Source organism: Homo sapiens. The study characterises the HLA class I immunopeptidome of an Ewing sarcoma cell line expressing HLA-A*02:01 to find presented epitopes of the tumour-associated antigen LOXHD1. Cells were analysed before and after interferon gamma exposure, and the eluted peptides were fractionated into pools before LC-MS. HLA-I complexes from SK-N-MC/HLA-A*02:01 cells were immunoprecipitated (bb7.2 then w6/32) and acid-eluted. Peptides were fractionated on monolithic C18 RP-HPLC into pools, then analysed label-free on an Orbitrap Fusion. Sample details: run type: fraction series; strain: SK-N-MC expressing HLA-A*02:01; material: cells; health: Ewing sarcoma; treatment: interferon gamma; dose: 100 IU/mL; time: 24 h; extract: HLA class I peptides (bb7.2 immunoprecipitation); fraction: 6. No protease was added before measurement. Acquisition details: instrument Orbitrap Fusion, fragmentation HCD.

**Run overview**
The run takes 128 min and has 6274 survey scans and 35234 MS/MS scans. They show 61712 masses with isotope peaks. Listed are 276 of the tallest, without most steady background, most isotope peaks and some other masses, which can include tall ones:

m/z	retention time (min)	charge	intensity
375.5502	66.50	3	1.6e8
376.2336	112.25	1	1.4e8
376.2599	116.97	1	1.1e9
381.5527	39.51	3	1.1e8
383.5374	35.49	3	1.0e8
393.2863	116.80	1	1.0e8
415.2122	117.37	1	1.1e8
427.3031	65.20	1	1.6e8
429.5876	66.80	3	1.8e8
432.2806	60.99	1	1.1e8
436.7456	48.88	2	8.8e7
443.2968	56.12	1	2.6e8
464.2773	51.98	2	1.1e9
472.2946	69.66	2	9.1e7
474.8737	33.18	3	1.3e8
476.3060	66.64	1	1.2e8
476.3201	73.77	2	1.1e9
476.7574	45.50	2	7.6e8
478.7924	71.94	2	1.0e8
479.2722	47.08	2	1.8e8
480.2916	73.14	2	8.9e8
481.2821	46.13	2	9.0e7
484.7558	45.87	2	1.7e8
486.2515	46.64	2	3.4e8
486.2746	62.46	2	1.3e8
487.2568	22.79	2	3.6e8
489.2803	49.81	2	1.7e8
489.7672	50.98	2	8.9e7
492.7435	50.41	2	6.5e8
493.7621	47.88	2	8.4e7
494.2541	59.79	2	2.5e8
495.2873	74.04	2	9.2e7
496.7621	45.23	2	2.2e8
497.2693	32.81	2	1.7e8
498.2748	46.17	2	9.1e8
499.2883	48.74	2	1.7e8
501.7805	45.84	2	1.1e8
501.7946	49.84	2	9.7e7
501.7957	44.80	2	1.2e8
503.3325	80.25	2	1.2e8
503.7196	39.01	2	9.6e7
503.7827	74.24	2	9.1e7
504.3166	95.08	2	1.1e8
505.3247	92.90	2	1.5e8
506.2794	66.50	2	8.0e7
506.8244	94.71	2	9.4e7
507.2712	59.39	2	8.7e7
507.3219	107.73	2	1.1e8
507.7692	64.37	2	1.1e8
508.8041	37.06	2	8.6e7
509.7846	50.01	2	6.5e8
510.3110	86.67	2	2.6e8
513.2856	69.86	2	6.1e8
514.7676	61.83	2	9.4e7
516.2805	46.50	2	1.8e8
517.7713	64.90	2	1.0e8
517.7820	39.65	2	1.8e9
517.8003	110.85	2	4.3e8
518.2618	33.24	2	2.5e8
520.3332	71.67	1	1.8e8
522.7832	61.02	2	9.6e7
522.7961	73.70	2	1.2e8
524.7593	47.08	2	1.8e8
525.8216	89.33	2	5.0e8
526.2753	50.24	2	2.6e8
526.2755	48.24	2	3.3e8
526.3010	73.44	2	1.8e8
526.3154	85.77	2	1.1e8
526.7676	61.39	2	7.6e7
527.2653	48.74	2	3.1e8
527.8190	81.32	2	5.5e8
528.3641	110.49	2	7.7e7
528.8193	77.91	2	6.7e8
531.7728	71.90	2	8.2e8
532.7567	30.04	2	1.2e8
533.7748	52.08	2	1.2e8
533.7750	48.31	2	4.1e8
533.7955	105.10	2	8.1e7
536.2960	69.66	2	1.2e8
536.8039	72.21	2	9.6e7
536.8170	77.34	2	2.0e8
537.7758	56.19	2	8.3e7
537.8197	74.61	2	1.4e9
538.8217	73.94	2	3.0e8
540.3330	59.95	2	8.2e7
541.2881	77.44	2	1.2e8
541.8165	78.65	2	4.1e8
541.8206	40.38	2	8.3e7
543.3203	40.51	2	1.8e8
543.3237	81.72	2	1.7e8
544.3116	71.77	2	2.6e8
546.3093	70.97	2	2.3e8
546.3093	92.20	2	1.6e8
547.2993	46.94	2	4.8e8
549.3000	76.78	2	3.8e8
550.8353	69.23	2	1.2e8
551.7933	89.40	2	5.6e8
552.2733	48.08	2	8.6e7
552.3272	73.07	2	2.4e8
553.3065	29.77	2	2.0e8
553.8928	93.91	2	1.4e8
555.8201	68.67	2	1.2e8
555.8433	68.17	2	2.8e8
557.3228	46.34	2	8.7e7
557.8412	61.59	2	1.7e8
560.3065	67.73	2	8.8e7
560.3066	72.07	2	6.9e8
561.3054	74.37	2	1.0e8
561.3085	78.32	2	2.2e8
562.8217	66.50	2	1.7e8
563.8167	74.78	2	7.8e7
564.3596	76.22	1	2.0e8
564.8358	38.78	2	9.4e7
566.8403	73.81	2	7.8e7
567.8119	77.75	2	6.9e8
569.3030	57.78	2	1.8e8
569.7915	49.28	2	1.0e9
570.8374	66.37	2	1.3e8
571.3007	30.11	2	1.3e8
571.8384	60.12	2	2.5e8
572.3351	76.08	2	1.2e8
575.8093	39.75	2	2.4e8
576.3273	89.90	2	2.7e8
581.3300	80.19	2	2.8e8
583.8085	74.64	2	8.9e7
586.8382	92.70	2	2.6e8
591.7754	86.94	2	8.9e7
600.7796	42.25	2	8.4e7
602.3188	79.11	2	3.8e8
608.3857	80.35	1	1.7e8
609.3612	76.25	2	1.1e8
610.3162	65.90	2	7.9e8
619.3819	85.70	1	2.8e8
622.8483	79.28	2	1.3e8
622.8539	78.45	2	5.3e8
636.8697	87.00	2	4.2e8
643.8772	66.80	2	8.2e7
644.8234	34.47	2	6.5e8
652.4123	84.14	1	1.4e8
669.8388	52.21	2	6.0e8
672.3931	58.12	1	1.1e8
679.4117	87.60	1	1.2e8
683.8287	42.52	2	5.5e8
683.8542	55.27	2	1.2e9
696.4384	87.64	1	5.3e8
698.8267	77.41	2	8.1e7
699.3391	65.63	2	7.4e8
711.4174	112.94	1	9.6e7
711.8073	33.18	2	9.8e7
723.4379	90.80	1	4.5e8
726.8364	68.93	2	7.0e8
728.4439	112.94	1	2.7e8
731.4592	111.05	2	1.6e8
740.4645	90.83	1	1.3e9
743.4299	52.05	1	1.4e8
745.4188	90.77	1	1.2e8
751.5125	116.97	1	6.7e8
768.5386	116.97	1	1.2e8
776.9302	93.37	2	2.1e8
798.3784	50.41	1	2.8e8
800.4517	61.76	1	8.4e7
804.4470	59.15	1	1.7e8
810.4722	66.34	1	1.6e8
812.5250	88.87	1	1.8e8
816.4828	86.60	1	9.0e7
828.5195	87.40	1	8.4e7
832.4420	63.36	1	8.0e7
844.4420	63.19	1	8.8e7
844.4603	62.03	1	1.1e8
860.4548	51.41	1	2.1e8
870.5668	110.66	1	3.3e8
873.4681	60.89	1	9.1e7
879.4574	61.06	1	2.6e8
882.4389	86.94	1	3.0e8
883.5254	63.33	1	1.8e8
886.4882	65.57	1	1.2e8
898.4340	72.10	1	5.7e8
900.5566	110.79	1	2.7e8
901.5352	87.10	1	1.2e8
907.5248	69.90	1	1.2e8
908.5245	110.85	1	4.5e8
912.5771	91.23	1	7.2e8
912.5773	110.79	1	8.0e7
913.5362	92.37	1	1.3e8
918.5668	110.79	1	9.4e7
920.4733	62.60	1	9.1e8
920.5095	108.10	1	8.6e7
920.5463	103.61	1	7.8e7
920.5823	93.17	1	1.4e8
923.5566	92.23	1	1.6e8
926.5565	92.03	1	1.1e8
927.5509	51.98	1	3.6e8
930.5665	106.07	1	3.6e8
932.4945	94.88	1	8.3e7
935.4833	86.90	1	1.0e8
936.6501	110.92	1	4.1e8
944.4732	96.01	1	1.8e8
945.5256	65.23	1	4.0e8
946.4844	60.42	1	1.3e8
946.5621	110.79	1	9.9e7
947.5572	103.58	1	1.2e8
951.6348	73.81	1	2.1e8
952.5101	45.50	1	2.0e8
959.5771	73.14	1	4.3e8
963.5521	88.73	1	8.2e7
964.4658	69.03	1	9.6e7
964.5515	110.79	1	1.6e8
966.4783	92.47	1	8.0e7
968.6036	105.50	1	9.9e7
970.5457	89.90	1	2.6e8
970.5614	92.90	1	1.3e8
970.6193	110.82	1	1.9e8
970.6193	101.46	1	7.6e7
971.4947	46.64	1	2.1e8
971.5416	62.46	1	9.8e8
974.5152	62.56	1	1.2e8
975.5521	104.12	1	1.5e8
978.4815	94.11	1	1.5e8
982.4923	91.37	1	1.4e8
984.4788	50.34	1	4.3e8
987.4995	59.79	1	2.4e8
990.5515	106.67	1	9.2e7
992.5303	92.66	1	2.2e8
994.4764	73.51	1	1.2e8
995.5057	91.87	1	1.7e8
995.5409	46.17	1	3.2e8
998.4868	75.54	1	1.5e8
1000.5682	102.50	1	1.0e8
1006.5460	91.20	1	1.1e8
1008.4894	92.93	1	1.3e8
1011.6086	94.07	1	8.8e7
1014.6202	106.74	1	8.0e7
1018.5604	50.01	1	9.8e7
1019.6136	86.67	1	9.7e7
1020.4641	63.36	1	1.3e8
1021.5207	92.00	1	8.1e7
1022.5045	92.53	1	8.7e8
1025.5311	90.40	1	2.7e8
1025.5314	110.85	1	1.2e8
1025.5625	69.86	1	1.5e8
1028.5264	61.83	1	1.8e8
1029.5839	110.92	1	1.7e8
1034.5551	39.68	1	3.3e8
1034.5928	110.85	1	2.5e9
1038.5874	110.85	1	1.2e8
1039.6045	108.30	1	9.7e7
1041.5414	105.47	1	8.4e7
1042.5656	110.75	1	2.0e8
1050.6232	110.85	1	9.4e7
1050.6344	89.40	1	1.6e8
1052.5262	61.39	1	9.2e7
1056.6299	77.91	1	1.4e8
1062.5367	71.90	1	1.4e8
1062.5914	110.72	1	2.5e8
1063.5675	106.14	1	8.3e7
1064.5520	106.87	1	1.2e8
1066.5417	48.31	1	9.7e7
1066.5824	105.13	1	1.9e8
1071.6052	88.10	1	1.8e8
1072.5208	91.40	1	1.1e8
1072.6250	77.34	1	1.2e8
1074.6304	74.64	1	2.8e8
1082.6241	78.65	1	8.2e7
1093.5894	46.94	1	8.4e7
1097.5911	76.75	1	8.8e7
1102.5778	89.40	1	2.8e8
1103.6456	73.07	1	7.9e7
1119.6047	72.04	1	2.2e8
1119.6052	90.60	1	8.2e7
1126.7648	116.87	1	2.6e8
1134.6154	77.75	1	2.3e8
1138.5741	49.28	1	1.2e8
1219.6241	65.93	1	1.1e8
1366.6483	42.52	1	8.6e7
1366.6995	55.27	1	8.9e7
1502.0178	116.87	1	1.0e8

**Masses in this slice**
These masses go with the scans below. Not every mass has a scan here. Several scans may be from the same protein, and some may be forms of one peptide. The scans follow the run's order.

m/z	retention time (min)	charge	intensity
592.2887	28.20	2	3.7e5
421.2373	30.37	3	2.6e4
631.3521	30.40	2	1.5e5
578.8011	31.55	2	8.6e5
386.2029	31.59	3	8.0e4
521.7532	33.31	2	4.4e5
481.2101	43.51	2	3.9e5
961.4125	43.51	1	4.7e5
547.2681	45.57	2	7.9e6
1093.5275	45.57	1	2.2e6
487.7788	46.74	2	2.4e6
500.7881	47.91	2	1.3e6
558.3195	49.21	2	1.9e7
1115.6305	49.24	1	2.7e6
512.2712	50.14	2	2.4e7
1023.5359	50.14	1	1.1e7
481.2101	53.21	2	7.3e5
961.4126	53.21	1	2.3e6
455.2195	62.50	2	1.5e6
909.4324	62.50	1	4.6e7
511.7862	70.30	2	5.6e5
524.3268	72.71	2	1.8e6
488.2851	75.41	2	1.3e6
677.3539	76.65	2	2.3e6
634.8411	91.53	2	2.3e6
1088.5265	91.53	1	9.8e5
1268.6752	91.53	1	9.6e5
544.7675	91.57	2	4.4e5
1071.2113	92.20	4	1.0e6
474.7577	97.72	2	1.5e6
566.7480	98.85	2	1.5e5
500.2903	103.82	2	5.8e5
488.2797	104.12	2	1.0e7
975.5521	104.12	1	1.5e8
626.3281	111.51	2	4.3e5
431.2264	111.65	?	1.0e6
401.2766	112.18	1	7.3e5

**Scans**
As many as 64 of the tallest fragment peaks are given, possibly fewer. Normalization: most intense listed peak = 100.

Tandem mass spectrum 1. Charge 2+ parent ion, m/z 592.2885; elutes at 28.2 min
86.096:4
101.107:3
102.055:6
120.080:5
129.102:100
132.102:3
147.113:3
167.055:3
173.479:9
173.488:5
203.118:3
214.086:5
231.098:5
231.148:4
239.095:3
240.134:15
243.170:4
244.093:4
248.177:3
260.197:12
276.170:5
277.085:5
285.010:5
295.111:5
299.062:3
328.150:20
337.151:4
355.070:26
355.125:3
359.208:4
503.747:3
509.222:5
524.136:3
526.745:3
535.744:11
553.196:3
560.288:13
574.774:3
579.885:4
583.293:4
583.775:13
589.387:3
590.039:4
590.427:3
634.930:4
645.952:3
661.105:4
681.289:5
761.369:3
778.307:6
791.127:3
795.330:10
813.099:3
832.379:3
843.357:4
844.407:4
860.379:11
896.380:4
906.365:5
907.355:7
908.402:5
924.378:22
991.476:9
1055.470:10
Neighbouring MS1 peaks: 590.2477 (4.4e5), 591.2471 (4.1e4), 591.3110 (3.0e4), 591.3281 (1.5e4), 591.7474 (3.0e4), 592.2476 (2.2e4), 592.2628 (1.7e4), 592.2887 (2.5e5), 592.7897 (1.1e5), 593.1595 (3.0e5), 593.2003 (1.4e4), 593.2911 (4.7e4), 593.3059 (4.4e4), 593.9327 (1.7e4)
Proposed peptides:
- KFM(ox)EENEKL: 99%
Source protein: B-cell receptor-associated protein 29 (BCAP29, Q9UHQ4)
Fragment matches:
86.096	imm L/I
101.107	a1
102.055	imm E
120.080	imm F
132.102	y1
243.170	y2-NH3
248.177	a2
260.197	y2
276.170	b2
359.208	b3-CH4SO
553.196	int FM(ox)EE
560.288	precursor-CH4SO(2+)
583.775	precursor-NH3(2+)
681.289	b5
761.369	y6
778.307	b6-NH3
795.330	b6
844.407	y7-CH4SO
860.379	b7-CH4SO
896.380	a7
906.365	b7-H2O
907.355	b7-NH3
908.402	y7
924.378	b7
991.476	y8-CH4SO
1055.470	y8

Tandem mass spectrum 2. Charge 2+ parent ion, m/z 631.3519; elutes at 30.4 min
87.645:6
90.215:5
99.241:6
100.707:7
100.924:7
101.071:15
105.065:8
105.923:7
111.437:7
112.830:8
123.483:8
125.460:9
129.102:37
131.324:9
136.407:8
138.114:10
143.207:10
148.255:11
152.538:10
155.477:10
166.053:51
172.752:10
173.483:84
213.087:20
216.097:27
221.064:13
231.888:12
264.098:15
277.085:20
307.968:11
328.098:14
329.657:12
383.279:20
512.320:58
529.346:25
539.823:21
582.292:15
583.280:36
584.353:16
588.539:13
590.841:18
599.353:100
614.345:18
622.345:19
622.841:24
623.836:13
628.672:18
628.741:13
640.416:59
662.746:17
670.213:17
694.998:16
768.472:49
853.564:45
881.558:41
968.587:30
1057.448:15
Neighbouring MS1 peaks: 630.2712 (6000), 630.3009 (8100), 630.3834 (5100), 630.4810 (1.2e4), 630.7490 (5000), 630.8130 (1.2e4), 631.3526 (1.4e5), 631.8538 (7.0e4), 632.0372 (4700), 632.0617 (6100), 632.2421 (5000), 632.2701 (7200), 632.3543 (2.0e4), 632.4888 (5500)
Proposed peptides:
- RLIEKQISQM(ox): 99%
Source protein: Ribosome-recycling factor, mitochondrial (MRRF, Q96E11)
Fragment matches:
101.071	imm Q
166.053	y1
277.085	y2-NH3
383.279	b3
512.320	b4
539.823	b9-H2O(2+)
599.353	precursor-CH4SO(2+)
622.345	precursor-H2O(2+)
622.841	precursor-NH3(2+)
640.416	b5
768.472	b6
853.564	a7
881.558	b7
968.587	b8

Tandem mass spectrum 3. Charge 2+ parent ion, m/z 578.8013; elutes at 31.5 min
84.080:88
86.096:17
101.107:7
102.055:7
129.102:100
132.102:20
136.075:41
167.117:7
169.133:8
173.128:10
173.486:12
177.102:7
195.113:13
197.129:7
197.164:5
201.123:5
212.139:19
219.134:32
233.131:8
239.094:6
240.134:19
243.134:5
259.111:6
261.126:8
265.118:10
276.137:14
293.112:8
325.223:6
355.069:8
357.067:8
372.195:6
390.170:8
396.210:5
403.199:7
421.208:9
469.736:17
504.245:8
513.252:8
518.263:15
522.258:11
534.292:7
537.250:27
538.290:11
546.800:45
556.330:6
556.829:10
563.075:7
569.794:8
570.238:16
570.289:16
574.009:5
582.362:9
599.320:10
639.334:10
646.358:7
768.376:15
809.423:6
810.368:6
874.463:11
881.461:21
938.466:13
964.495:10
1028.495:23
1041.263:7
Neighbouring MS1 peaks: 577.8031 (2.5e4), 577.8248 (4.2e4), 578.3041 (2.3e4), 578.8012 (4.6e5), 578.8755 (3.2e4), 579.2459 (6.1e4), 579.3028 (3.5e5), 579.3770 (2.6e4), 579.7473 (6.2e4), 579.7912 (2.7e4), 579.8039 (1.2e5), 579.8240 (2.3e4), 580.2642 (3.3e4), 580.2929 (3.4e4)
Proposed peptides:
- KM(ox)IEKYESL: 99%
Source protein: Spectrin beta chain, non-erythrocytic 1 (SPTBN1, Q01082)
Fragment matches:
84.080	imm K-NH3
86.096	imm L/I
101.107	a1
102.055	imm E
132.102	y1
136.075	imm Y
201.123	y2-H2O
212.139	b2-CH4SO
219.134	y2
259.111	b2-NH3
276.137	b2
325.223	b3-CH4SO
372.195	b3-NH3
390.170	int M(ox)IE
396.210	b6-H2O(2+)
403.199	int EKY-H2O
421.208	int EKY
469.736	b7(2+)
504.245	b8-H2O(2+)
513.252	b8(2+)
518.263	b4
534.292	int IEKY
546.800	precursor-CH4SO(2+)
569.794	precursor-H2O(2+)
570.289	precursor-NH3(2+)
582.362	b5-CH4SO
639.334	y5
646.358	b5
768.376	y6
809.423	b6
874.463	b7-CH4SO
881.461	y7
938.466	b7
964.495	y8-CH4SO
1028.495	y8

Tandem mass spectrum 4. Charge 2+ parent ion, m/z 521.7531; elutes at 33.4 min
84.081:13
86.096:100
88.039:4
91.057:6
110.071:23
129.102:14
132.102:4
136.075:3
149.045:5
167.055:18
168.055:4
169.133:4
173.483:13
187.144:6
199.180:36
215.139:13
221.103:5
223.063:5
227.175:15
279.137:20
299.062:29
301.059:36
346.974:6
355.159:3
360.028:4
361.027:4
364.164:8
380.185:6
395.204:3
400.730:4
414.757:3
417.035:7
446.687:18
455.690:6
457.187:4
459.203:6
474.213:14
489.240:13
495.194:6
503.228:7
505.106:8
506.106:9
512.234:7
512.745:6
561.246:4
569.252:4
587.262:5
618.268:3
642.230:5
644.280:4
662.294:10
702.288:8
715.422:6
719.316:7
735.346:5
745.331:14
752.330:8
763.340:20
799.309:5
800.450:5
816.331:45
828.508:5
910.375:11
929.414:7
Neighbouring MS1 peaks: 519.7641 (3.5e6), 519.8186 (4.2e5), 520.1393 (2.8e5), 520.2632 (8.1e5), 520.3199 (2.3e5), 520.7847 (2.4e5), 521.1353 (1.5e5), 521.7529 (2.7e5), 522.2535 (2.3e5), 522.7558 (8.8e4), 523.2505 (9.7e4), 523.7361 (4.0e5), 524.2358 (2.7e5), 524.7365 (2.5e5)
Proposed peptides:
- LLNDQHM(ox)GV: 99%
Source protein: AP-2 complex subunit alpha-1 (AP2A1, O95782)
Fragment matches:
86.096	imm L/I
88.039	imm D
110.071	imm H
199.180	a2
227.175	b2
395.204	y4-CH4SO
459.203	y4
495.194	int NDQH
512.745	precursor-H2O(2+)
587.262	y5
702.288	y6
752.330	y7-CH4SO
799.309	y7-NH3
816.331	y7
929.414	y8
Probably co-isolated: RMADSTTM(ox)L (2+, m/z 521.24): y1 132.102, y2 279.137, y3 380.185, b4 474.213, b5 561.246, b6 662.294, b7 763.340, b8 910.375

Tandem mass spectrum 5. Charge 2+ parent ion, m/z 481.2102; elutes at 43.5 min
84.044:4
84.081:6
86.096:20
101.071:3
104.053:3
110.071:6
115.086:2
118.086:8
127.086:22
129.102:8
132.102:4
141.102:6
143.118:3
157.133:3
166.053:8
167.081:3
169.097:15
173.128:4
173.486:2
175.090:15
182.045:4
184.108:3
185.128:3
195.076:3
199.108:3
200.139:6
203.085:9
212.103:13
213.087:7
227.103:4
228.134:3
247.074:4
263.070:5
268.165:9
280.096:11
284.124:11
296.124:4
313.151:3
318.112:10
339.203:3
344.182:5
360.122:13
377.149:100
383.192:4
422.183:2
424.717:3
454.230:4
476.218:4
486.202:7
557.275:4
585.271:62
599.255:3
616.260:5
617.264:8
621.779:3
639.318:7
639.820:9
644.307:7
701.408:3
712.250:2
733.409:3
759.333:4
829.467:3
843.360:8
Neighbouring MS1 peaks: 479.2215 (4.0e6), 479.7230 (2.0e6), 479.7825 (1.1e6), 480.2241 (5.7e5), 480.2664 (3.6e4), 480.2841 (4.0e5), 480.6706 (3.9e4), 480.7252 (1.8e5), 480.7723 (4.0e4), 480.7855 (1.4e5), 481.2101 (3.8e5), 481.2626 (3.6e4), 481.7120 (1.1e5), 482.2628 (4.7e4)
Proposed peptides:
- AMDPAVPNM(ox): 99%
Source protein: Protein diaphanous homolog 1 (DIAPH1, O60610)
Fragment matches:
104.053	imm M
141.102	int PA-CO
166.053	y1
169.097	int PA
175.090	a2
184.108	int PN-CO
203.085	b2
212.103	int PN
213.087	int DP
247.074	int MD
263.070	y2-NH3
268.165	int PAV
280.096	y2
284.124	int DPA
313.151	y3-CH4SO
318.112	b3
360.122	y3-NH3
377.149	y3
383.192	int DPAV
476.218	y4
486.202	b5
557.275	a6
585.271	b6
644.307	y6
759.333	y7

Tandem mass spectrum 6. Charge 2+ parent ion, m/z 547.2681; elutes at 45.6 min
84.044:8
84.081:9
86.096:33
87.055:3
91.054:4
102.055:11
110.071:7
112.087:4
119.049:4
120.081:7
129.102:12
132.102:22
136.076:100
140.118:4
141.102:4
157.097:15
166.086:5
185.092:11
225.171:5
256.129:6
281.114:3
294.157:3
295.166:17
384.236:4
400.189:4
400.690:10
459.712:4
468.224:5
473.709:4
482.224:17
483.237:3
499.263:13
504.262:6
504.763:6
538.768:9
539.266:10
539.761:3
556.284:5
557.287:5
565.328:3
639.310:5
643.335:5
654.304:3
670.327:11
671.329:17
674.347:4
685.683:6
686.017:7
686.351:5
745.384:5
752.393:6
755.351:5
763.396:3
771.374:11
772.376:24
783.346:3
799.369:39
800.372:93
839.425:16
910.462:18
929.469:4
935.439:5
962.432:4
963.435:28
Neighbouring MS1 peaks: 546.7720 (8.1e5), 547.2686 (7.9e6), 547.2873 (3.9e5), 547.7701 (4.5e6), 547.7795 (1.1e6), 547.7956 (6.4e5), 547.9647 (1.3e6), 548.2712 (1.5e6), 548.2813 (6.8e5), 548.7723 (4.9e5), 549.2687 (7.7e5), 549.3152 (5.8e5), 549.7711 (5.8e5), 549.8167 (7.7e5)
Proposed peptides:
- RLNDGNEYL: 99%
Source protein: Spectrin beta chain, non-erythrocytic 1 (SPTBN1, Q01082)
Fragment matches:
84.044	imm E-H2O
86.096	imm L/I
87.055	imm N
102.055	imm E
112.087	imm R-NH3
132.102	y1
136.076	imm Y
295.166	y2
384.236	b3
400.189	b7(2+)
499.263	b4
556.284	b5
670.327	b6
771.374	a7
799.369	b7
962.432	b8

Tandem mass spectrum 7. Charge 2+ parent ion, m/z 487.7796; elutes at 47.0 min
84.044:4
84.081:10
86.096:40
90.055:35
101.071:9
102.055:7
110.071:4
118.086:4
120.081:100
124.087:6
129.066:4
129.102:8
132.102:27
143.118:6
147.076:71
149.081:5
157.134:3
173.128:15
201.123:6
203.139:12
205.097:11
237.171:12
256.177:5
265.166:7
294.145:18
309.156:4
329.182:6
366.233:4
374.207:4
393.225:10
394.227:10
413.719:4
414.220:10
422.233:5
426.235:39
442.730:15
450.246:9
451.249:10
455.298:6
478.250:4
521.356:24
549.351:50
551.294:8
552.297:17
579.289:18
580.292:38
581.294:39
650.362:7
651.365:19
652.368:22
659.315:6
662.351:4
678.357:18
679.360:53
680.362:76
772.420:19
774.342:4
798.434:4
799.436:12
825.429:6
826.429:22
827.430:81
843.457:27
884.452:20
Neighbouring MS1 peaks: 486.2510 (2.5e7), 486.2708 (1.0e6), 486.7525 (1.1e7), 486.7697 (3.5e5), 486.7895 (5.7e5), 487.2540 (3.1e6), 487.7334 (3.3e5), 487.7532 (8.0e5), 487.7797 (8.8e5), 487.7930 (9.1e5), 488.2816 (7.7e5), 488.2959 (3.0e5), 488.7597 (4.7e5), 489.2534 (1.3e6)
Proposed peptides:
- KLNVSTEAL: 85%
Source protein: Breast cancer type 2 susceptibility protein (BRCA2, P51587)
Fragment matches:
84.044	imm E-H2O
84.081	imm K-NH3
86.096	imm L/I
102.055	imm E
132.102	y1
203.139	y2
413.719	b8-NH3(2+)
422.233	b8(2+)
455.298	b4
772.420	b7
826.429	b8-NH3
843.457	b8

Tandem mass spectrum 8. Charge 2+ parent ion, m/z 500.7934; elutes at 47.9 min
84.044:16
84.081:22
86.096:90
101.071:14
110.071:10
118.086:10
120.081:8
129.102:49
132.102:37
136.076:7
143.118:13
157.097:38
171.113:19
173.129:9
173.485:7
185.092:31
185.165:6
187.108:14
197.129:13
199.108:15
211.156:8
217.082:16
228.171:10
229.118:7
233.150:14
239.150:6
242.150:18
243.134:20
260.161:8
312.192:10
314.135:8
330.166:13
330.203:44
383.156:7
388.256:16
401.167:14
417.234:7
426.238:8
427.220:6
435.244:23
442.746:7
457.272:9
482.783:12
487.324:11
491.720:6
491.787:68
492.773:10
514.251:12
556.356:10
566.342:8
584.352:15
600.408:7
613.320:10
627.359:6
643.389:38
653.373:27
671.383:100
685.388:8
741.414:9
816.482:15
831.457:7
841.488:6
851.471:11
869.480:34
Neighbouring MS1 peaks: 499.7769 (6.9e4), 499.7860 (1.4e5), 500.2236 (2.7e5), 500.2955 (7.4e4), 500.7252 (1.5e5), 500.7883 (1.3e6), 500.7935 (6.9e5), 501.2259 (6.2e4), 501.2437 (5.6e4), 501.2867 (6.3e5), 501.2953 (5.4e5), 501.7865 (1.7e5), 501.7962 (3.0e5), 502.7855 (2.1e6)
Proposed peptides:
- RVLGGTSPTL: 90%
Source protein: Transmembrane protein 94 (TMEM94, Q12767)
Fragment matches:
86.096	imm L/I
132.102	y1
143.118	int LG-CO
171.113	int LG
199.108	int PT
233.150	y2
239.150	b2-NH3
312.192	y3-H2O
330.203	y3
417.234	y4
426.238	b9-H2O(2+)
435.244	b9(2+)
491.787	precursor-H2O(2+)
556.356	a6
566.342	b6-H2O
584.352	b6
643.389	a7
653.373	b7-H2O
671.383	b7
841.488	a9
851.471	b9-H2O
869.480	b9
Probably co-isolated: SPSEIVKQI (2+, m/z 500.79): b2 185.092, y2 260.161, y3 388.256, b4 401.167, y4 487.324, b5 514.251, y5 600.408, b6 613.320, b7 741.414, y7 816.482

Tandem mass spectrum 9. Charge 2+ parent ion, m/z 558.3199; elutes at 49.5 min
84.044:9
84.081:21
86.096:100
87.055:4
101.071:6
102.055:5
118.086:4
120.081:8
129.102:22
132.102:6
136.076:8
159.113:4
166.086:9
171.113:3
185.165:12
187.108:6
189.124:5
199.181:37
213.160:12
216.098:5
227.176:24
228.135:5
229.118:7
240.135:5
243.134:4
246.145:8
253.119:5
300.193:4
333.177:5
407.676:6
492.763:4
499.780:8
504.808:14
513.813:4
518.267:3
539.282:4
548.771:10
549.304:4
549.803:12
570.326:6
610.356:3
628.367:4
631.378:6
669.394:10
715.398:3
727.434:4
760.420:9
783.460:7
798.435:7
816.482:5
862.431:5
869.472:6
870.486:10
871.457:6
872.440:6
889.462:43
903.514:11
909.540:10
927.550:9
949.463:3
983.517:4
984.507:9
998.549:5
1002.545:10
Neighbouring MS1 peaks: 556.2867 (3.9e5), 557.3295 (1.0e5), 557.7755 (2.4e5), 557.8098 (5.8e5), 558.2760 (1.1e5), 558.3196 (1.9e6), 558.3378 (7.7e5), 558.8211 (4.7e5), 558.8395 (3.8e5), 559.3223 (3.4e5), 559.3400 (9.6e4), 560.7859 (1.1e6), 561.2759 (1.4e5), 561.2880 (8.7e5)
Proposed peptides:
- ILEEKGLSQV: 99%
Source protein: DISP complex protein LRCH3 (LRCH3, Q96II8)
Fragment matches:
84.044	imm E-H2O
84.081	imm K-NH3
86.096	imm L/I
101.071	imm Q
102.055	imm E
118.086	y1
171.113	int GL
199.181	a2
216.098	int SQ
227.176	b2
228.135	y2-H2O
229.118	y2-NH3
243.134	int LE
246.145	y2
333.177	y3
499.780	b9(2+)
549.803	precursor-NH3(2+)
631.378	y6
760.420	y7
783.460	b7
870.486	b8
871.457	y8-H2O
872.440	y8-NH3
889.462	y8
998.549	b9
1002.545	y9
Probably co-isolated: KLQEAVEANL (2+, m/z 557.81): y1 132.102, b5 570.326, b6 669.394, b7 798.435, b8 869.472, b9 983.517

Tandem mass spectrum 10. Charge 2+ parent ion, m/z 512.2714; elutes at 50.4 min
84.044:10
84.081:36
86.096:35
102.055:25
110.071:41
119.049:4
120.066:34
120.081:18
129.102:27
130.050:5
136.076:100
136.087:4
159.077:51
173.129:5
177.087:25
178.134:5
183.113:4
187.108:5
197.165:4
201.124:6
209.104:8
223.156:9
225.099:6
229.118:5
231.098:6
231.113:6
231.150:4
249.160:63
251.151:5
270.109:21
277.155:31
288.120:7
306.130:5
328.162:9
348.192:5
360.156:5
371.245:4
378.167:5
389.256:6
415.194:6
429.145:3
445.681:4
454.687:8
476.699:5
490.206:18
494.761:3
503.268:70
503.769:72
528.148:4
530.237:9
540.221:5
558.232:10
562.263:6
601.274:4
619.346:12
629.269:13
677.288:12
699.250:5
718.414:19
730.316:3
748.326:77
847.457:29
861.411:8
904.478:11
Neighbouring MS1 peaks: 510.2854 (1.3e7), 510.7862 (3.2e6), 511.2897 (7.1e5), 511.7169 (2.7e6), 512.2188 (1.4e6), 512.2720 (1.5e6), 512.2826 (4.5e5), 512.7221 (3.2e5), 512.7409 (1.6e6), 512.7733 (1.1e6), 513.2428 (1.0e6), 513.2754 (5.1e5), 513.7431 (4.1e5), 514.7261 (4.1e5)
Proposed peptides:
- KLFTEVEGT: 99%
Source protein: DNA-directed RNA polymerase II subunit RPB7 (POLR2G, P62487)
Fragment matches:
84.044	imm E-H2O
84.081	imm K-NH3
86.096	imm L/I
102.055	y1-H2O
120.066	y1
120.081	imm F
159.077	y2-H2O
177.087	y2
288.120	y3-H2O
306.130	y3
360.156	int FTE-H2O
371.245	b3-H2O
378.167	int FTE
389.256	b3
503.268	precursor-H2O(2+)
503.769	precursor-H2O(2+)+i
619.346	b5
718.414	b6
847.457	b7
904.478	b8

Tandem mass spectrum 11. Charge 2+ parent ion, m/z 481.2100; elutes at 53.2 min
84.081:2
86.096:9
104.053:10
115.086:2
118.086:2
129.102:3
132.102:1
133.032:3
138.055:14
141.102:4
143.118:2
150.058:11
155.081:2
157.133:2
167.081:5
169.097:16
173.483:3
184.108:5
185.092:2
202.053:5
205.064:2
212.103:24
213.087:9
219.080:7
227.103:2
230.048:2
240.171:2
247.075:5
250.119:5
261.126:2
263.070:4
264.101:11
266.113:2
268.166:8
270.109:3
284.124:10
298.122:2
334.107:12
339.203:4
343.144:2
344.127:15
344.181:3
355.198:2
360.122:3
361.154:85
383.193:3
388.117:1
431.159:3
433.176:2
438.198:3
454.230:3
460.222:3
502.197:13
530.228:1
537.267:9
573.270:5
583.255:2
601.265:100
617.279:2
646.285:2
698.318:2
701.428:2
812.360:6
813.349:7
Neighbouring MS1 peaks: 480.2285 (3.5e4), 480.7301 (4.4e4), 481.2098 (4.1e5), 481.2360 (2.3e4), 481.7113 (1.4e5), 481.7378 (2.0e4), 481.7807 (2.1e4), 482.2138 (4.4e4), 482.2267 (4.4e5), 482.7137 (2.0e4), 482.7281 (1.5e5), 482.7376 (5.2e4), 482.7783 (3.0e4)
Proposed peptides:
- AM(ox)DPAVPNM: 99%
Source protein: Protein diaphanous homolog 1 (DIAPH1, O60610)
Fragment matches:
104.053	imm M
141.102	int PA-CO
150.058	y1
155.081	b2-CH4SO
169.097	int PA
184.108	int PN-CO
185.092	int DP-CO
212.103	int PN
213.087	int DP
219.080	b2
247.075	y2-NH3
263.070	int M(ox)D
264.101	y2
268.166	int PAV
270.109	b3-CH4SO
284.124	int DPA
334.107	b3
343.144	y3-H2O
344.127	y3-NH3
360.122	int M(ox)DP
361.154	y3
383.193	int DPAV
431.159	b4
438.198	b5-CH4SO
460.222	y4
502.197	b5
537.267	b6-CH4SO
573.270	a6
583.255	b6-H2O
601.265	b6
698.318	b7
812.360	b8

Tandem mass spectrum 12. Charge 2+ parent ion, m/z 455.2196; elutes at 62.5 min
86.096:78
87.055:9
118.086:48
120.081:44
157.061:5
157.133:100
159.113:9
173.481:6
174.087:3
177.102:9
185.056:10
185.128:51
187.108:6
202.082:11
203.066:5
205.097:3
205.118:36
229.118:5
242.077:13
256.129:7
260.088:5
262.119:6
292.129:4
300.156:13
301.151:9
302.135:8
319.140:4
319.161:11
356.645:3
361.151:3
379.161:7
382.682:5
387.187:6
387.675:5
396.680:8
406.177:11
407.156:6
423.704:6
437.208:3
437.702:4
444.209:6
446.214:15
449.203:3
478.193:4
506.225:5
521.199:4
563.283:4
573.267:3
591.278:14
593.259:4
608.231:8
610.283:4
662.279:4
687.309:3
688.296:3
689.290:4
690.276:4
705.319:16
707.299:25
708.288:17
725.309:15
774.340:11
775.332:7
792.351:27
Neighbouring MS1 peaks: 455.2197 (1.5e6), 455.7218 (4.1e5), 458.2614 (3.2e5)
Proposed peptides:
- ALDSGFNSV: 99%
Source protein: DISP complex protein LRCH3 (LRCH3, Q96II8)
Fragment matches:
86.096	imm L/I
87.055	imm N
118.086	y1
120.081	imm F
157.133	a2
174.087	int NS-CO
177.102	int GF-CO
185.056	int DS-H2O
185.128	b2
187.108	y2-H2O
202.082	int NS
203.066	int DS
205.097	int GF
205.118	y2
229.118	int LD
242.077	int DSG-H2O
260.088	int DSG
262.119	int FN
292.129	int SGF
300.156	b3
301.151	y3-H2O
302.135	y3-NH3
319.140	int GFN
319.161	y3
387.187	b4
407.156	int DSGF
444.209	b5
446.214	precursor-H2O(2+)
449.203	y4-NH3
506.225	y5-NH3
563.283	a6
573.267	b6-H2O
591.278	b6
593.259	y6-NH3
610.283	y6
687.309	b7-H2O
688.296	b7-NH3
705.319	b7
707.299	y7-H2O
708.288	y7-NH3
725.309	y7
774.340	b8-H2O
775.332	b8-NH3
792.351	b8

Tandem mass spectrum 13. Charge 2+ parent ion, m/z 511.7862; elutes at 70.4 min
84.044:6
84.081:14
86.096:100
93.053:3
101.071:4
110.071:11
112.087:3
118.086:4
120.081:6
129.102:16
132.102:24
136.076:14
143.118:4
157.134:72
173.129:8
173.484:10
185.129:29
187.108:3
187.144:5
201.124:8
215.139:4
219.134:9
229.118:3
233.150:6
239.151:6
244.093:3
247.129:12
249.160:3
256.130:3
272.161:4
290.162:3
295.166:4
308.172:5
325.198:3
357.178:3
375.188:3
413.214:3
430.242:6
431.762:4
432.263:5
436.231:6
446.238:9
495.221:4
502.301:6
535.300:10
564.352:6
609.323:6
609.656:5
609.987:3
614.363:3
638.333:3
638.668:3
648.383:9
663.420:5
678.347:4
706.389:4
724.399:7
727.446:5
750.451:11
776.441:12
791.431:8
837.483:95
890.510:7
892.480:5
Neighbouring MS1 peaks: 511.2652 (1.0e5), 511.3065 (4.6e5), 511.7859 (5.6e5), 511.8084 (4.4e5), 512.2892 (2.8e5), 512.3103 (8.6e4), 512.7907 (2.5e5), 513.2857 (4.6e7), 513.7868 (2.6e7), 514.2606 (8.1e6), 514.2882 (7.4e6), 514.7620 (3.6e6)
Proposed peptides:
- GLHQVLQDL: 99%
Source protein: Protein diaphanous homolog 1 (DIAPH1, O60610)
Fragment matches:
84.044	imm Q-NH3
86.096	imm L/I
101.071	imm Q
110.071	imm H
132.102	y1
143.118	a2
229.118	y2-H2O
247.129	y2
290.162	b3-H2O
308.172	b3
357.178	y3-H2O
375.188	y3
436.231	b4
446.238	b8(2+)
535.300	b5
648.383	b6
776.441	b7
Probably co-isolated: AISSVRLYI (2+, m/z 511.31): b2 185.129, b3 272.161, y2 295.166, y4 564.352, b6 614.363, y5 663.420, b7 727.446, y6 750.451, y7 837.483, b8 890.510

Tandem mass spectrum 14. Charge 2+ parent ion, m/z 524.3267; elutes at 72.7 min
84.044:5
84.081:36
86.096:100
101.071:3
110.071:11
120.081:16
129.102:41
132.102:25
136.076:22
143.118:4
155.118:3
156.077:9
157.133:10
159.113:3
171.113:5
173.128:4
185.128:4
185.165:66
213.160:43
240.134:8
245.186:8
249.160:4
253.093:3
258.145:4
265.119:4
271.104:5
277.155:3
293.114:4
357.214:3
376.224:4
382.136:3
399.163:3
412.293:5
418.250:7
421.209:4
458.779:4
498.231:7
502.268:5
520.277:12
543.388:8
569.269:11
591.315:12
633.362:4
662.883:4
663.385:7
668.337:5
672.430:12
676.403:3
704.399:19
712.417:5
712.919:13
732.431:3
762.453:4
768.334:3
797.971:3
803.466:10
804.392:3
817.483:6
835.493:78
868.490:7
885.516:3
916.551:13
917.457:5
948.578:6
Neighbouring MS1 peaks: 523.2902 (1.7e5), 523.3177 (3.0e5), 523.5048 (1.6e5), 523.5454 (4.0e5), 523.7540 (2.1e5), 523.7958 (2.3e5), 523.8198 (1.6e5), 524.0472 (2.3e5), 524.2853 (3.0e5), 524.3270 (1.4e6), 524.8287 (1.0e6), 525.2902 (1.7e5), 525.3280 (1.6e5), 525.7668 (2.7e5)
Proposed peptides:
- VLYEKVALL: 99%
Source protein: Anoctamin-4 (ANO4, Q32M45)
Fragment matches:
84.044	imm E-H2O
84.081	imm K-NH3
86.096	imm L/I
132.102	y1
136.076	imm Y
143.118	int VA-CO
157.133	int AL-CO
171.113	int VA
185.128	int AL
185.165	a2
213.160	b2
240.134	int EK-H2O
245.186	y2
249.160	int LY-CO
258.145	int EK
265.119	int YE-CO
277.155	int LY
293.114	int YE
357.214	int EKV
376.224	b3
412.293	int KVAL
418.250	y7(2+)
421.209	int YEK
458.779	b8(2+)
520.277	int YEKV
543.388	y5
633.362	b5
672.430	y6
732.431	b6
803.466	b7
817.483	y7-H2O
835.493	y7
916.551	b8
948.578	y8

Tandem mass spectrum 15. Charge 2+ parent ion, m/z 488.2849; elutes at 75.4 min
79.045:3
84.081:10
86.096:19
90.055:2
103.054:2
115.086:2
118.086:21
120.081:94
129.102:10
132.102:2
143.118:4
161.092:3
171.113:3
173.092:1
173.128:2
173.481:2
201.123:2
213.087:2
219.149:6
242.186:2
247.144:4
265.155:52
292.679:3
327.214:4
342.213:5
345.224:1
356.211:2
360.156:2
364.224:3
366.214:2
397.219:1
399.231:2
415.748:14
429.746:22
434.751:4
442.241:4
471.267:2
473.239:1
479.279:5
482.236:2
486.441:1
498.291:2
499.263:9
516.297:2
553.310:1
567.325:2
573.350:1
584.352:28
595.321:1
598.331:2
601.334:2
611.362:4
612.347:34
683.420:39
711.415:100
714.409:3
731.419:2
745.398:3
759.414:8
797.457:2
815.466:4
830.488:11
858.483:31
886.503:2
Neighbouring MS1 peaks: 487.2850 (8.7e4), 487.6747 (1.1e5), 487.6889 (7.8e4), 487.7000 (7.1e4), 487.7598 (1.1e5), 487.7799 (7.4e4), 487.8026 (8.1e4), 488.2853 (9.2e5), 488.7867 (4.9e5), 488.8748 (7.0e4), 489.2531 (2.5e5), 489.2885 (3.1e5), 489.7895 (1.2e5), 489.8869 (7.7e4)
Proposed peptides:
- GLRDGIVFV: 99%
Source protein: Vang-like protein 1 (VANGL1, Q8TAA9)
Fragment matches:
86.096	imm L/I
118.086	y1
120.081	imm F
143.118	a2
171.113	b2
247.144	y2-H2O
265.155	y2
327.214	b3
356.211	b7(2+)
364.224	y3
429.746	b8(2+)
442.241	b4
471.267	a5
479.279	precursor-H2O(2+)
482.236	b5-NH3
499.263	b5
584.352	a6
595.321	b6-NH3
612.347	b6
683.420	a7
711.415	b7
830.488	a8
858.483	b8

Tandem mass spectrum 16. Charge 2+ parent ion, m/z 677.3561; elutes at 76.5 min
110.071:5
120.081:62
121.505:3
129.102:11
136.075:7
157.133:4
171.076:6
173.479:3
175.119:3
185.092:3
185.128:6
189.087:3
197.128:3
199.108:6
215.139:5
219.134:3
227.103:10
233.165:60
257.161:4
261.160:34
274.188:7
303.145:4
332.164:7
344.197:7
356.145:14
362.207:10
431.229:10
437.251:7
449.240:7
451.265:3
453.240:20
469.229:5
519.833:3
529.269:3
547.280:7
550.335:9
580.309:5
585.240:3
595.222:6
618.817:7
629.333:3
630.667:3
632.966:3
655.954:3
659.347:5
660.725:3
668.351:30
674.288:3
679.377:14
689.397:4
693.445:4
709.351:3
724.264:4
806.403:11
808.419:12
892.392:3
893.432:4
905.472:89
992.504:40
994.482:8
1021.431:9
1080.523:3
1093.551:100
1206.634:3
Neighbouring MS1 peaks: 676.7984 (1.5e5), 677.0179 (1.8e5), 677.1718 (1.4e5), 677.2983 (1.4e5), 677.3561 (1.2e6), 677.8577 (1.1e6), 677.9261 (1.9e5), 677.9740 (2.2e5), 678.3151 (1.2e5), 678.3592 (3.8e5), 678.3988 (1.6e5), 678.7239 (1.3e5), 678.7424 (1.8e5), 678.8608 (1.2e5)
Proposed peptides:
- FLTSPEELYRV: 99%
Source protein: Activator of 90 kDa heat shock protein ATPase homolog 1 (AHSA1, O95433)
Fragment matches:
120.081	imm F
136.075	imm Y
171.076	int TS-H2O
185.092	int SP
189.087	int TS
197.128	int LT-H2O
199.108	int PE-CO
215.139	int LT
227.103	int PE
233.165	a2
257.161	y2-NH3
261.160	b2
274.188	y2
344.197	b3-H2O
356.145	int PEE
362.207	b3
431.229	b4-H2O
437.251	y3
449.240	b4
453.240	y7(2+)
469.229	int PEEL
547.280	y9(2+)
550.335	y4
618.817	b10(2+)
668.351	precursor-H2O(2+)
679.377	y5
808.419	y6
905.472	y7
992.504	y8
1080.523	b9
1093.551	y9
1206.634	y10

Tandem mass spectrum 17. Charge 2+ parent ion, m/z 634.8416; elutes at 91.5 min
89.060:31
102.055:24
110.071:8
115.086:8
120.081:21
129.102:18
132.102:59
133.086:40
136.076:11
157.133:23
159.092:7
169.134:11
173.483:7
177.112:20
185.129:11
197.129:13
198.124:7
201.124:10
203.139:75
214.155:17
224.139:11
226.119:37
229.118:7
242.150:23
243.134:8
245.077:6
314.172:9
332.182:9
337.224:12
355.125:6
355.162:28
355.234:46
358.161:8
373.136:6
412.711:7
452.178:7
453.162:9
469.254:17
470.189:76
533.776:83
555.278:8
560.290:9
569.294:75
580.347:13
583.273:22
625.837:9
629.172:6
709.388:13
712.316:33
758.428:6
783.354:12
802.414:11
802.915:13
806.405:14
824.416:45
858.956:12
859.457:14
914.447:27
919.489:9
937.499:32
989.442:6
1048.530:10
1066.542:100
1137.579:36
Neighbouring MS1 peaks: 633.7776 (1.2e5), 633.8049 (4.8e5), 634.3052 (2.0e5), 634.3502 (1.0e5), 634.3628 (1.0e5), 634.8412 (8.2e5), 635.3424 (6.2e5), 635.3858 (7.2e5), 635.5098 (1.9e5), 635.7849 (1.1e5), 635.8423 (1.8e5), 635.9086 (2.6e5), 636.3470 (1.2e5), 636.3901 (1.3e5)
Proposed peptides:
- QLLPQEDLEAL: 99%
Source protein: Serine/threonine-protein phosphatase 2A 65 kDa regulatory subunit A alpha isoform (PPP2R1A, P30153)
Fragment matches:
102.055	imm E
132.102	y1
185.129	y2-H2O
198.124	int PQ-CO
201.124	int DL-CO
203.139	y2
214.155	a2
224.139	b2-H2O
226.119	int PQ
229.118	int DL
242.150	b2
243.134	int LE
245.077	int ED
314.172	y3-H2O
332.182	y3
337.224	b3-H2O
355.125	int QED-H2O
355.162	int PQE
355.234	b3
358.161	int EDL
373.136	int QED
470.189	int PQED
560.290	y5
580.347	b5
583.273	int PQEDL
625.837	precursor-H2O(2+)
709.388	b6
712.316	int PQEDLE
806.405	b7-H2O
824.416	b7
914.447	y8
919.489	b8-H2O
937.499	b8
1048.530	b9-H2O
1066.542	b9
1137.579	b10

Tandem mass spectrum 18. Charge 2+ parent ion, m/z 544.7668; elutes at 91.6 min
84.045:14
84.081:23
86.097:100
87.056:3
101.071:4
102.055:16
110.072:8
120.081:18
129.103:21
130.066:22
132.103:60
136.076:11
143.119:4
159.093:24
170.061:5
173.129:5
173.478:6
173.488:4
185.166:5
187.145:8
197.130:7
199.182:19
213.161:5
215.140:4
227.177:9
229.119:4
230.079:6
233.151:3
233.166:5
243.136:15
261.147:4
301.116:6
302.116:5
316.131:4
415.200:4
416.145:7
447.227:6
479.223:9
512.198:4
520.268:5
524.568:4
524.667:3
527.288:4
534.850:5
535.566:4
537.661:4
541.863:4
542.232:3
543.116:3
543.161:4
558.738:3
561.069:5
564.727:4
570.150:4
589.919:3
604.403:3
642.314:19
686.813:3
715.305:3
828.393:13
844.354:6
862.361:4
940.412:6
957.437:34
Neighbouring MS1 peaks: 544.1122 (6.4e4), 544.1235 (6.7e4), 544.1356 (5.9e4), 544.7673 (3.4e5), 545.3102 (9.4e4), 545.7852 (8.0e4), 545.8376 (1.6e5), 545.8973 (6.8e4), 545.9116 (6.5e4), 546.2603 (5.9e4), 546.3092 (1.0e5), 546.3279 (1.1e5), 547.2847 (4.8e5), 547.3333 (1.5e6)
Proposed peptides:
- LINDADWEL: 99%
Source protein: Ubiquitin-related modifier 1 (URM1, Q9BTM9)
Fragment matches:
84.045	imm E-H2O
86.097	imm L/I
87.056	imm N
102.055	imm E
132.103	y1
159.093	imm W
199.182	a2
227.177	b2
230.079	int ND
243.136	y2-H2O
261.147	y2
301.116	int NDA
302.116	int DW
316.131	int WE
416.145	int NDAD
447.227	y3
527.288	b5
642.314	b6
828.393	b7
844.354	y7-H2O
862.361	y7
940.412	b8-NH3
957.437	b8

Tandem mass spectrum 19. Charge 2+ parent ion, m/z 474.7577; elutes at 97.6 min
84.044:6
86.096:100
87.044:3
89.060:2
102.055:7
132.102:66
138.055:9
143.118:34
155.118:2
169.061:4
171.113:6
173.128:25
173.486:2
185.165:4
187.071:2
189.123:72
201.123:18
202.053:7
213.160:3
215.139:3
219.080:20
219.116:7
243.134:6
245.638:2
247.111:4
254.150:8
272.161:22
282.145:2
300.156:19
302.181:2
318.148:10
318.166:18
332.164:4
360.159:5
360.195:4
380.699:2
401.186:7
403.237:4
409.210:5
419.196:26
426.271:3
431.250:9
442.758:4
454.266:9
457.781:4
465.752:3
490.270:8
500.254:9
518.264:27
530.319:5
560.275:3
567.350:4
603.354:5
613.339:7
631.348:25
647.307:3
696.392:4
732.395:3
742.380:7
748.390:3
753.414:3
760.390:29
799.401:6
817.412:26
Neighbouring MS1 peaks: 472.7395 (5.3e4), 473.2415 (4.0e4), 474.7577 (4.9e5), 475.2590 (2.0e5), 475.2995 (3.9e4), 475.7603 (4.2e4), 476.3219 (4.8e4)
Proposed peptides:
- SLAM(ox)VIEGL: 99%
Source protein: Probable C-mannosyltransferase DPY19L4 (DPY19L4, Q7Z388)
Fragment matches:
84.044	imm E-H2O
86.096	imm L/I
102.055	imm E
132.102	y1
169.061	int EG-H2O
171.113	y2-H2O
173.128	a2
185.165	int VI-CO
187.071	int EG
189.123	y2
201.123	b2
213.160	int VI
215.139	int IE-CO
219.080	int AM(ox)
219.116	int M(ox)V-CO
243.134	int IE
247.111	int M(ox)V
254.150	b3-H2O
272.161	b3
300.156	y3-H2O
318.148	int AM(ox)V
318.166	y3
332.164	int LAM(ox)
360.195	int M(ox)VI
401.186	b4-H2O
419.196	b4
431.250	y4
442.758	precursor-CH4SO(2+)
454.266	b5-CH4SO
465.752	precursor-H2O(2+)
490.270	a5
500.254	b5-H2O
518.264	b5
530.319	y5
567.350	b6-CH4SO
603.354	a6
613.339	b6-H2O
631.348	b6
696.392	b7-CH4SO
732.395	a7
742.380	b7-H2O
748.390	y7
753.414	b8-CH4SO
760.390	b7
799.401	b8-H2O
817.412	b8

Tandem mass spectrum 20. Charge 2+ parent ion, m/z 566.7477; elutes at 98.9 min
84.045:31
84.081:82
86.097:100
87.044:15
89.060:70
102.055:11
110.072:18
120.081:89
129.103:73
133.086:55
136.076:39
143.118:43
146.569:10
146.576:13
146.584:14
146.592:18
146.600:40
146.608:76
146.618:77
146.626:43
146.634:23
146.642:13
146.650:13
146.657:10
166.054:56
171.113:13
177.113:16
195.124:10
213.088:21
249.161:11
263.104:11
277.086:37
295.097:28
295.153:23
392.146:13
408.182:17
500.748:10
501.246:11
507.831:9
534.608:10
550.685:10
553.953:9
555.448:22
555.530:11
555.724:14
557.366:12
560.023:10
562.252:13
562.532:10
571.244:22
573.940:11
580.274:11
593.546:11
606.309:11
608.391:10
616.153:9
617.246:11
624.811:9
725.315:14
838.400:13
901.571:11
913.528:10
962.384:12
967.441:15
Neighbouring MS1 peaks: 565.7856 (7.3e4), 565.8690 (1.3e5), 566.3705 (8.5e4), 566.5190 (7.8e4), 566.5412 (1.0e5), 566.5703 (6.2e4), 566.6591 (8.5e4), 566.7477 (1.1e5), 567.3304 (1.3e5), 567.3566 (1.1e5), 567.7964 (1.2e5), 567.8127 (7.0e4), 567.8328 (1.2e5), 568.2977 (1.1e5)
Proposed peptides:
- GLFDEYLEM(ox): 99%
Source protein: Anoctamin-4 (ANO4, Q32M45) (or a close relative)
Fragment matches:
84.045	imm E-H2O
86.097	imm L/I
102.055	imm E
120.081	imm F
136.076	imm Y
143.118	a2
166.054	y1
171.113	b2
277.086	y2-H2O
295.097	y2
392.146	int FDE
408.182	y3
562.252	b5
571.244	y4
725.315	b6
838.400	b7
962.384	y7
967.441	b8

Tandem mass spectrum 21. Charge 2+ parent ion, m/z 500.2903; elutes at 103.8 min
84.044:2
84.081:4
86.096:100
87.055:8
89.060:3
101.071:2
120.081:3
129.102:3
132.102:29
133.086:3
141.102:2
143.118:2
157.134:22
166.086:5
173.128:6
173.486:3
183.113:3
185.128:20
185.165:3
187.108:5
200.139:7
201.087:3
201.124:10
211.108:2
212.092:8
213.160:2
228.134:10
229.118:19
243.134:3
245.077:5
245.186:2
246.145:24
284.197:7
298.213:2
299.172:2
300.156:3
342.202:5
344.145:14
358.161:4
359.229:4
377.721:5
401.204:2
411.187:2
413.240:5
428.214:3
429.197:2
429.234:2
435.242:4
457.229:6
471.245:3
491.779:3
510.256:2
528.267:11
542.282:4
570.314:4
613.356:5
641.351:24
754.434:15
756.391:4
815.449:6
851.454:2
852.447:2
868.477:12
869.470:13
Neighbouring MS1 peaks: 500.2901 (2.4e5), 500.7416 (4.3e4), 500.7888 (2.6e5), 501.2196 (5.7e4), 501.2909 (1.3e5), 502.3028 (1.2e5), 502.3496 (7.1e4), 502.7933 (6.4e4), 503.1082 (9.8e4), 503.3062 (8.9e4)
Proposed peptides:
- ALVEDIINL: 99%
Source protein: Ribosome-recycling factor, mitochondrial (MRRF, Q96E11)
Fragment matches:
84.044	imm E-H2O
86.096	imm L/I
87.055	imm N
132.102	y1
157.134	a2
185.128	b2
185.165	int LV-CO
213.160	int LV
228.134	y2-H2O
229.118	y2-NH3
245.077	int ED
246.145	y2
284.197	b3
342.202	y3-NH3
344.145	int VED
358.161	int EDI
359.229	y3
413.240	b4
457.229	int LVED
471.245	int EDII
491.779	precursor-NH3(2+)
510.256	b5-H2O
528.267	b5
570.314	y5-NH3
613.356	a6
641.351	b6
754.434	b7
815.449	y7
851.454	b8-NH3
868.477	b8

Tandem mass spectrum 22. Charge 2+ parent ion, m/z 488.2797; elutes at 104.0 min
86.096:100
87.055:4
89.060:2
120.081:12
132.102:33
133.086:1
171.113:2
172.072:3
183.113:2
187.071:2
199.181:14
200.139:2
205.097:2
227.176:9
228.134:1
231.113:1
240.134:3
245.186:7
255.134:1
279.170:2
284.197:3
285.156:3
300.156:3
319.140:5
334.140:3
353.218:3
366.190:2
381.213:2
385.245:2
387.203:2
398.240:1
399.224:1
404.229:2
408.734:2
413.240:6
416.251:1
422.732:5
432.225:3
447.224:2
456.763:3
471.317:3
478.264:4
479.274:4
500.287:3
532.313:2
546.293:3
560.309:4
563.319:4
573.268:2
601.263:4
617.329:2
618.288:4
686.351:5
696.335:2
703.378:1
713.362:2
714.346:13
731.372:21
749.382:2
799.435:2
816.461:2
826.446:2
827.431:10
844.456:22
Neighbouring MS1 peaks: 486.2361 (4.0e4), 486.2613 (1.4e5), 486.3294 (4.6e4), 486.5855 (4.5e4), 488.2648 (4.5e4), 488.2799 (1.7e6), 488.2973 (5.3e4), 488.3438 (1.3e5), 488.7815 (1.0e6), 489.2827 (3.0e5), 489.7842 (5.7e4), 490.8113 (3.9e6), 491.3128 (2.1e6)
Proposed peptides:
- ILGEFGNLI: 98%
Source protein: AP-2 complex subunit alpha-1 (AP2A1, O95782) (or a close relative)
Fragment matches:
86.096	imm L/I
87.055	imm N
120.081	imm F
132.102	y1
171.113	int LG
172.072	int GN
187.071	int GE
199.181	a2
200.139	int NL-CO
205.097	int FG
227.176	b2
228.134	int NL
245.186	y2
284.197	b3
285.156	int GNL
300.156	int LGE
319.140	int FGN
334.140	int GEF
385.245	a4
398.240	y4-H2O
399.224	y4-NH3
413.240	b4
416.251	y4
432.225	int FGNL
447.224	int LGEF
479.274	precursor-H2O(2+)
532.313	a5
546.293	y5-NH3
560.309	b5
563.319	y5
617.329	b6
703.378	a7
713.362	b7-H2O
714.346	b7-NH3
731.372	b7
749.382	y7
816.461	a8
826.446	b8-H2O
827.431	b8-NH3
844.456	b8

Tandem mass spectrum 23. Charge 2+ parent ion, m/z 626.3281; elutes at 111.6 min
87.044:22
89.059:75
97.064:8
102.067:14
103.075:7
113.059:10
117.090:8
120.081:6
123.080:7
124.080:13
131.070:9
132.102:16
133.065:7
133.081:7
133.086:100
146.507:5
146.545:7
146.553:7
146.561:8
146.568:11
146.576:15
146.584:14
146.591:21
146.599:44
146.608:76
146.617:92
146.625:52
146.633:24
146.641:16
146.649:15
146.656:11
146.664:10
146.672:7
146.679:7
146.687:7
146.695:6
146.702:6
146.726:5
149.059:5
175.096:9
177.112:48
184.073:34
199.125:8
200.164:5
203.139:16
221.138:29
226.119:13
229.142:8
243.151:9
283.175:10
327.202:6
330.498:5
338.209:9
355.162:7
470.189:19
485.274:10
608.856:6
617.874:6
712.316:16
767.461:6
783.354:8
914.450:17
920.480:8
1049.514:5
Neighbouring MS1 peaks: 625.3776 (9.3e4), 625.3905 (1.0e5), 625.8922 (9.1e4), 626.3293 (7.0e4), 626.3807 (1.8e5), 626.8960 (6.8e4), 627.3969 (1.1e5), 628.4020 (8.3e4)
Relative to scan 17, this peptide measures about 17.03 Da lighter. Shared peaks include scan 17's y1, y2 and y8. Shifted by that mass: scan 17's b3 to 338.209, b8 to 920.480, b9 to 1049.514.
Proposed peptides:
- (pyro)-QLLPQEDLEAL: 90%
Source protein: Serine/threonine-protein phosphatase 2A 65 kDa regulatory subunit A alpha isoform (PPP2R1A, P30153)
Fragment matches:
132.102	y1
203.139	y2
338.209	b3
914.450	y8
920.480	b8
1049.514	b9

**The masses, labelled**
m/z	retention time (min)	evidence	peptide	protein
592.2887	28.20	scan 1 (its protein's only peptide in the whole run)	KFM(ox)EENEKL	BCAP29 (rests on one peptide)
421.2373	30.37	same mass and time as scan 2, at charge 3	RLIEKQISQM(ox)	MRRF
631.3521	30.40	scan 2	RLIEKQISQM(ox)	MRRF
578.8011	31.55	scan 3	KM(ox)IEKYESL	SPTBN1
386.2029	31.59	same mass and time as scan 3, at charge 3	KM(ox)IEKYESL	SPTBN1
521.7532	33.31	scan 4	LLNDQHM(ox)GV	AP2A1
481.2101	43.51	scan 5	AMDPAVPNM(ox)	DIAPH1
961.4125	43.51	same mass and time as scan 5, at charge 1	AMDPAVPNM(ox)	DIAPH1
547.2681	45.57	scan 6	RLNDGNEYL	SPTBN1
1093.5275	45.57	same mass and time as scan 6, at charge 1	RLNDGNEYL	SPTBN1
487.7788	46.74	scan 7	KLNVSTEAL	BRCA2
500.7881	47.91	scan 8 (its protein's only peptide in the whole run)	RVLGGTSPTL	TMEM94 (rests on one peptide)
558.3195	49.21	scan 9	ILEEKGLSQV	LRCH3
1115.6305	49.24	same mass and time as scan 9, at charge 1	ILEEKGLSQV	LRCH3
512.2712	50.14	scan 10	KLFTEVEGT	POLR2G
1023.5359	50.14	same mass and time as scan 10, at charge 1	KLFTEVEGT	POLR2G
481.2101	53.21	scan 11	AM(ox)DPAVPNM	DIAPH1
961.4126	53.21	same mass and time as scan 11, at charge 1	AM(ox)DPAVPNM	DIAPH1
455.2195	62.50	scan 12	ALDSGFNSV	LRCH3
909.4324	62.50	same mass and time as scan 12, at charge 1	ALDSGFNSV	LRCH3
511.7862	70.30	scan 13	GLHQVLQDL	DIAPH1
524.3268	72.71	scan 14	VLYEKVALL	ANO4
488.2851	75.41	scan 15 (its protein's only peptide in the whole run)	GLRDGIVFV	VANGL1 (rests on one peptide)
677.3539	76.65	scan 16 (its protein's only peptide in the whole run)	FLTSPEELYRV	AHSA1 (rests on one peptide)
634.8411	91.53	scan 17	QLLPQEDLEAL	PPP2R1A
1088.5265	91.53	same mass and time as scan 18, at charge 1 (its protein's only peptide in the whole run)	LINDADWEL	URM1 (rests on one peptide)
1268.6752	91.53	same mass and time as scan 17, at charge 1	QLLPQEDLEAL	PPP2R1A
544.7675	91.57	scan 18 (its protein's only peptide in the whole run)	LINDADWEL	URM1 (rests on one peptide)
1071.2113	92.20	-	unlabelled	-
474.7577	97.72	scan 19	SLAM(ox)VIEGL	DPY19L4
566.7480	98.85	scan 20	GLFDEYLEM(ox)	ANO4 (or a close relative)
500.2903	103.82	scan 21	ALVEDIINL	MRRF
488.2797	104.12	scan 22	ILGEFGNLI	AP2A1 (or a close relative)
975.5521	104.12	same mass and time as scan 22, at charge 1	ILGEFGNLI	AP2A1 (or a close relative)
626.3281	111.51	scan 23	(pyro)-QLLPQEDLEAL	PPP2R1A
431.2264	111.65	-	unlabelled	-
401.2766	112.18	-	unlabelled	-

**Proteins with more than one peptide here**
- Scans 2 and 21: 2 peptides of Ribosome-recycling factor, mitochondrial (MRRF, Q96E11). These scans cover residues 77-85 and 232-241 of its 262 residues.
- Scans 3 and 6: 2 peptides of Spectrin beta chain, non-erythrocytic 1 (SPTBN1, Q01082). These scans cover residues 302-310 and 2278-2286 of its 2364 residues.
- Scans 4 and 22: 2 peptides of AP-2 complex subunit alpha-1 (AP2A1, O95782). These scans cover residues 195-203 and 503-511 of its 977 residues. 1 of the peptides could also come from a close relative.
- Scans 5, 11 and 13: 2 peptides of Protein diaphanous homolog 1 (DIAPH1, O60610). These scans cover residues 247-255 and 342-350 of its 1272 residues.
- Scans 9 and 12: 2 peptides of DISP complex protein LRCH3 (LRCH3, Q96II8). These scans cover residues 308-316 and 745-754 of its 777 residues.
- Scans 14 and 20: 2 peptides of Anoctamin-4 (ANO4, Q32M45). These scans cover residues 567-575 and 708-716 of its 955 residues. 1 of the peptides could also come from a close relative.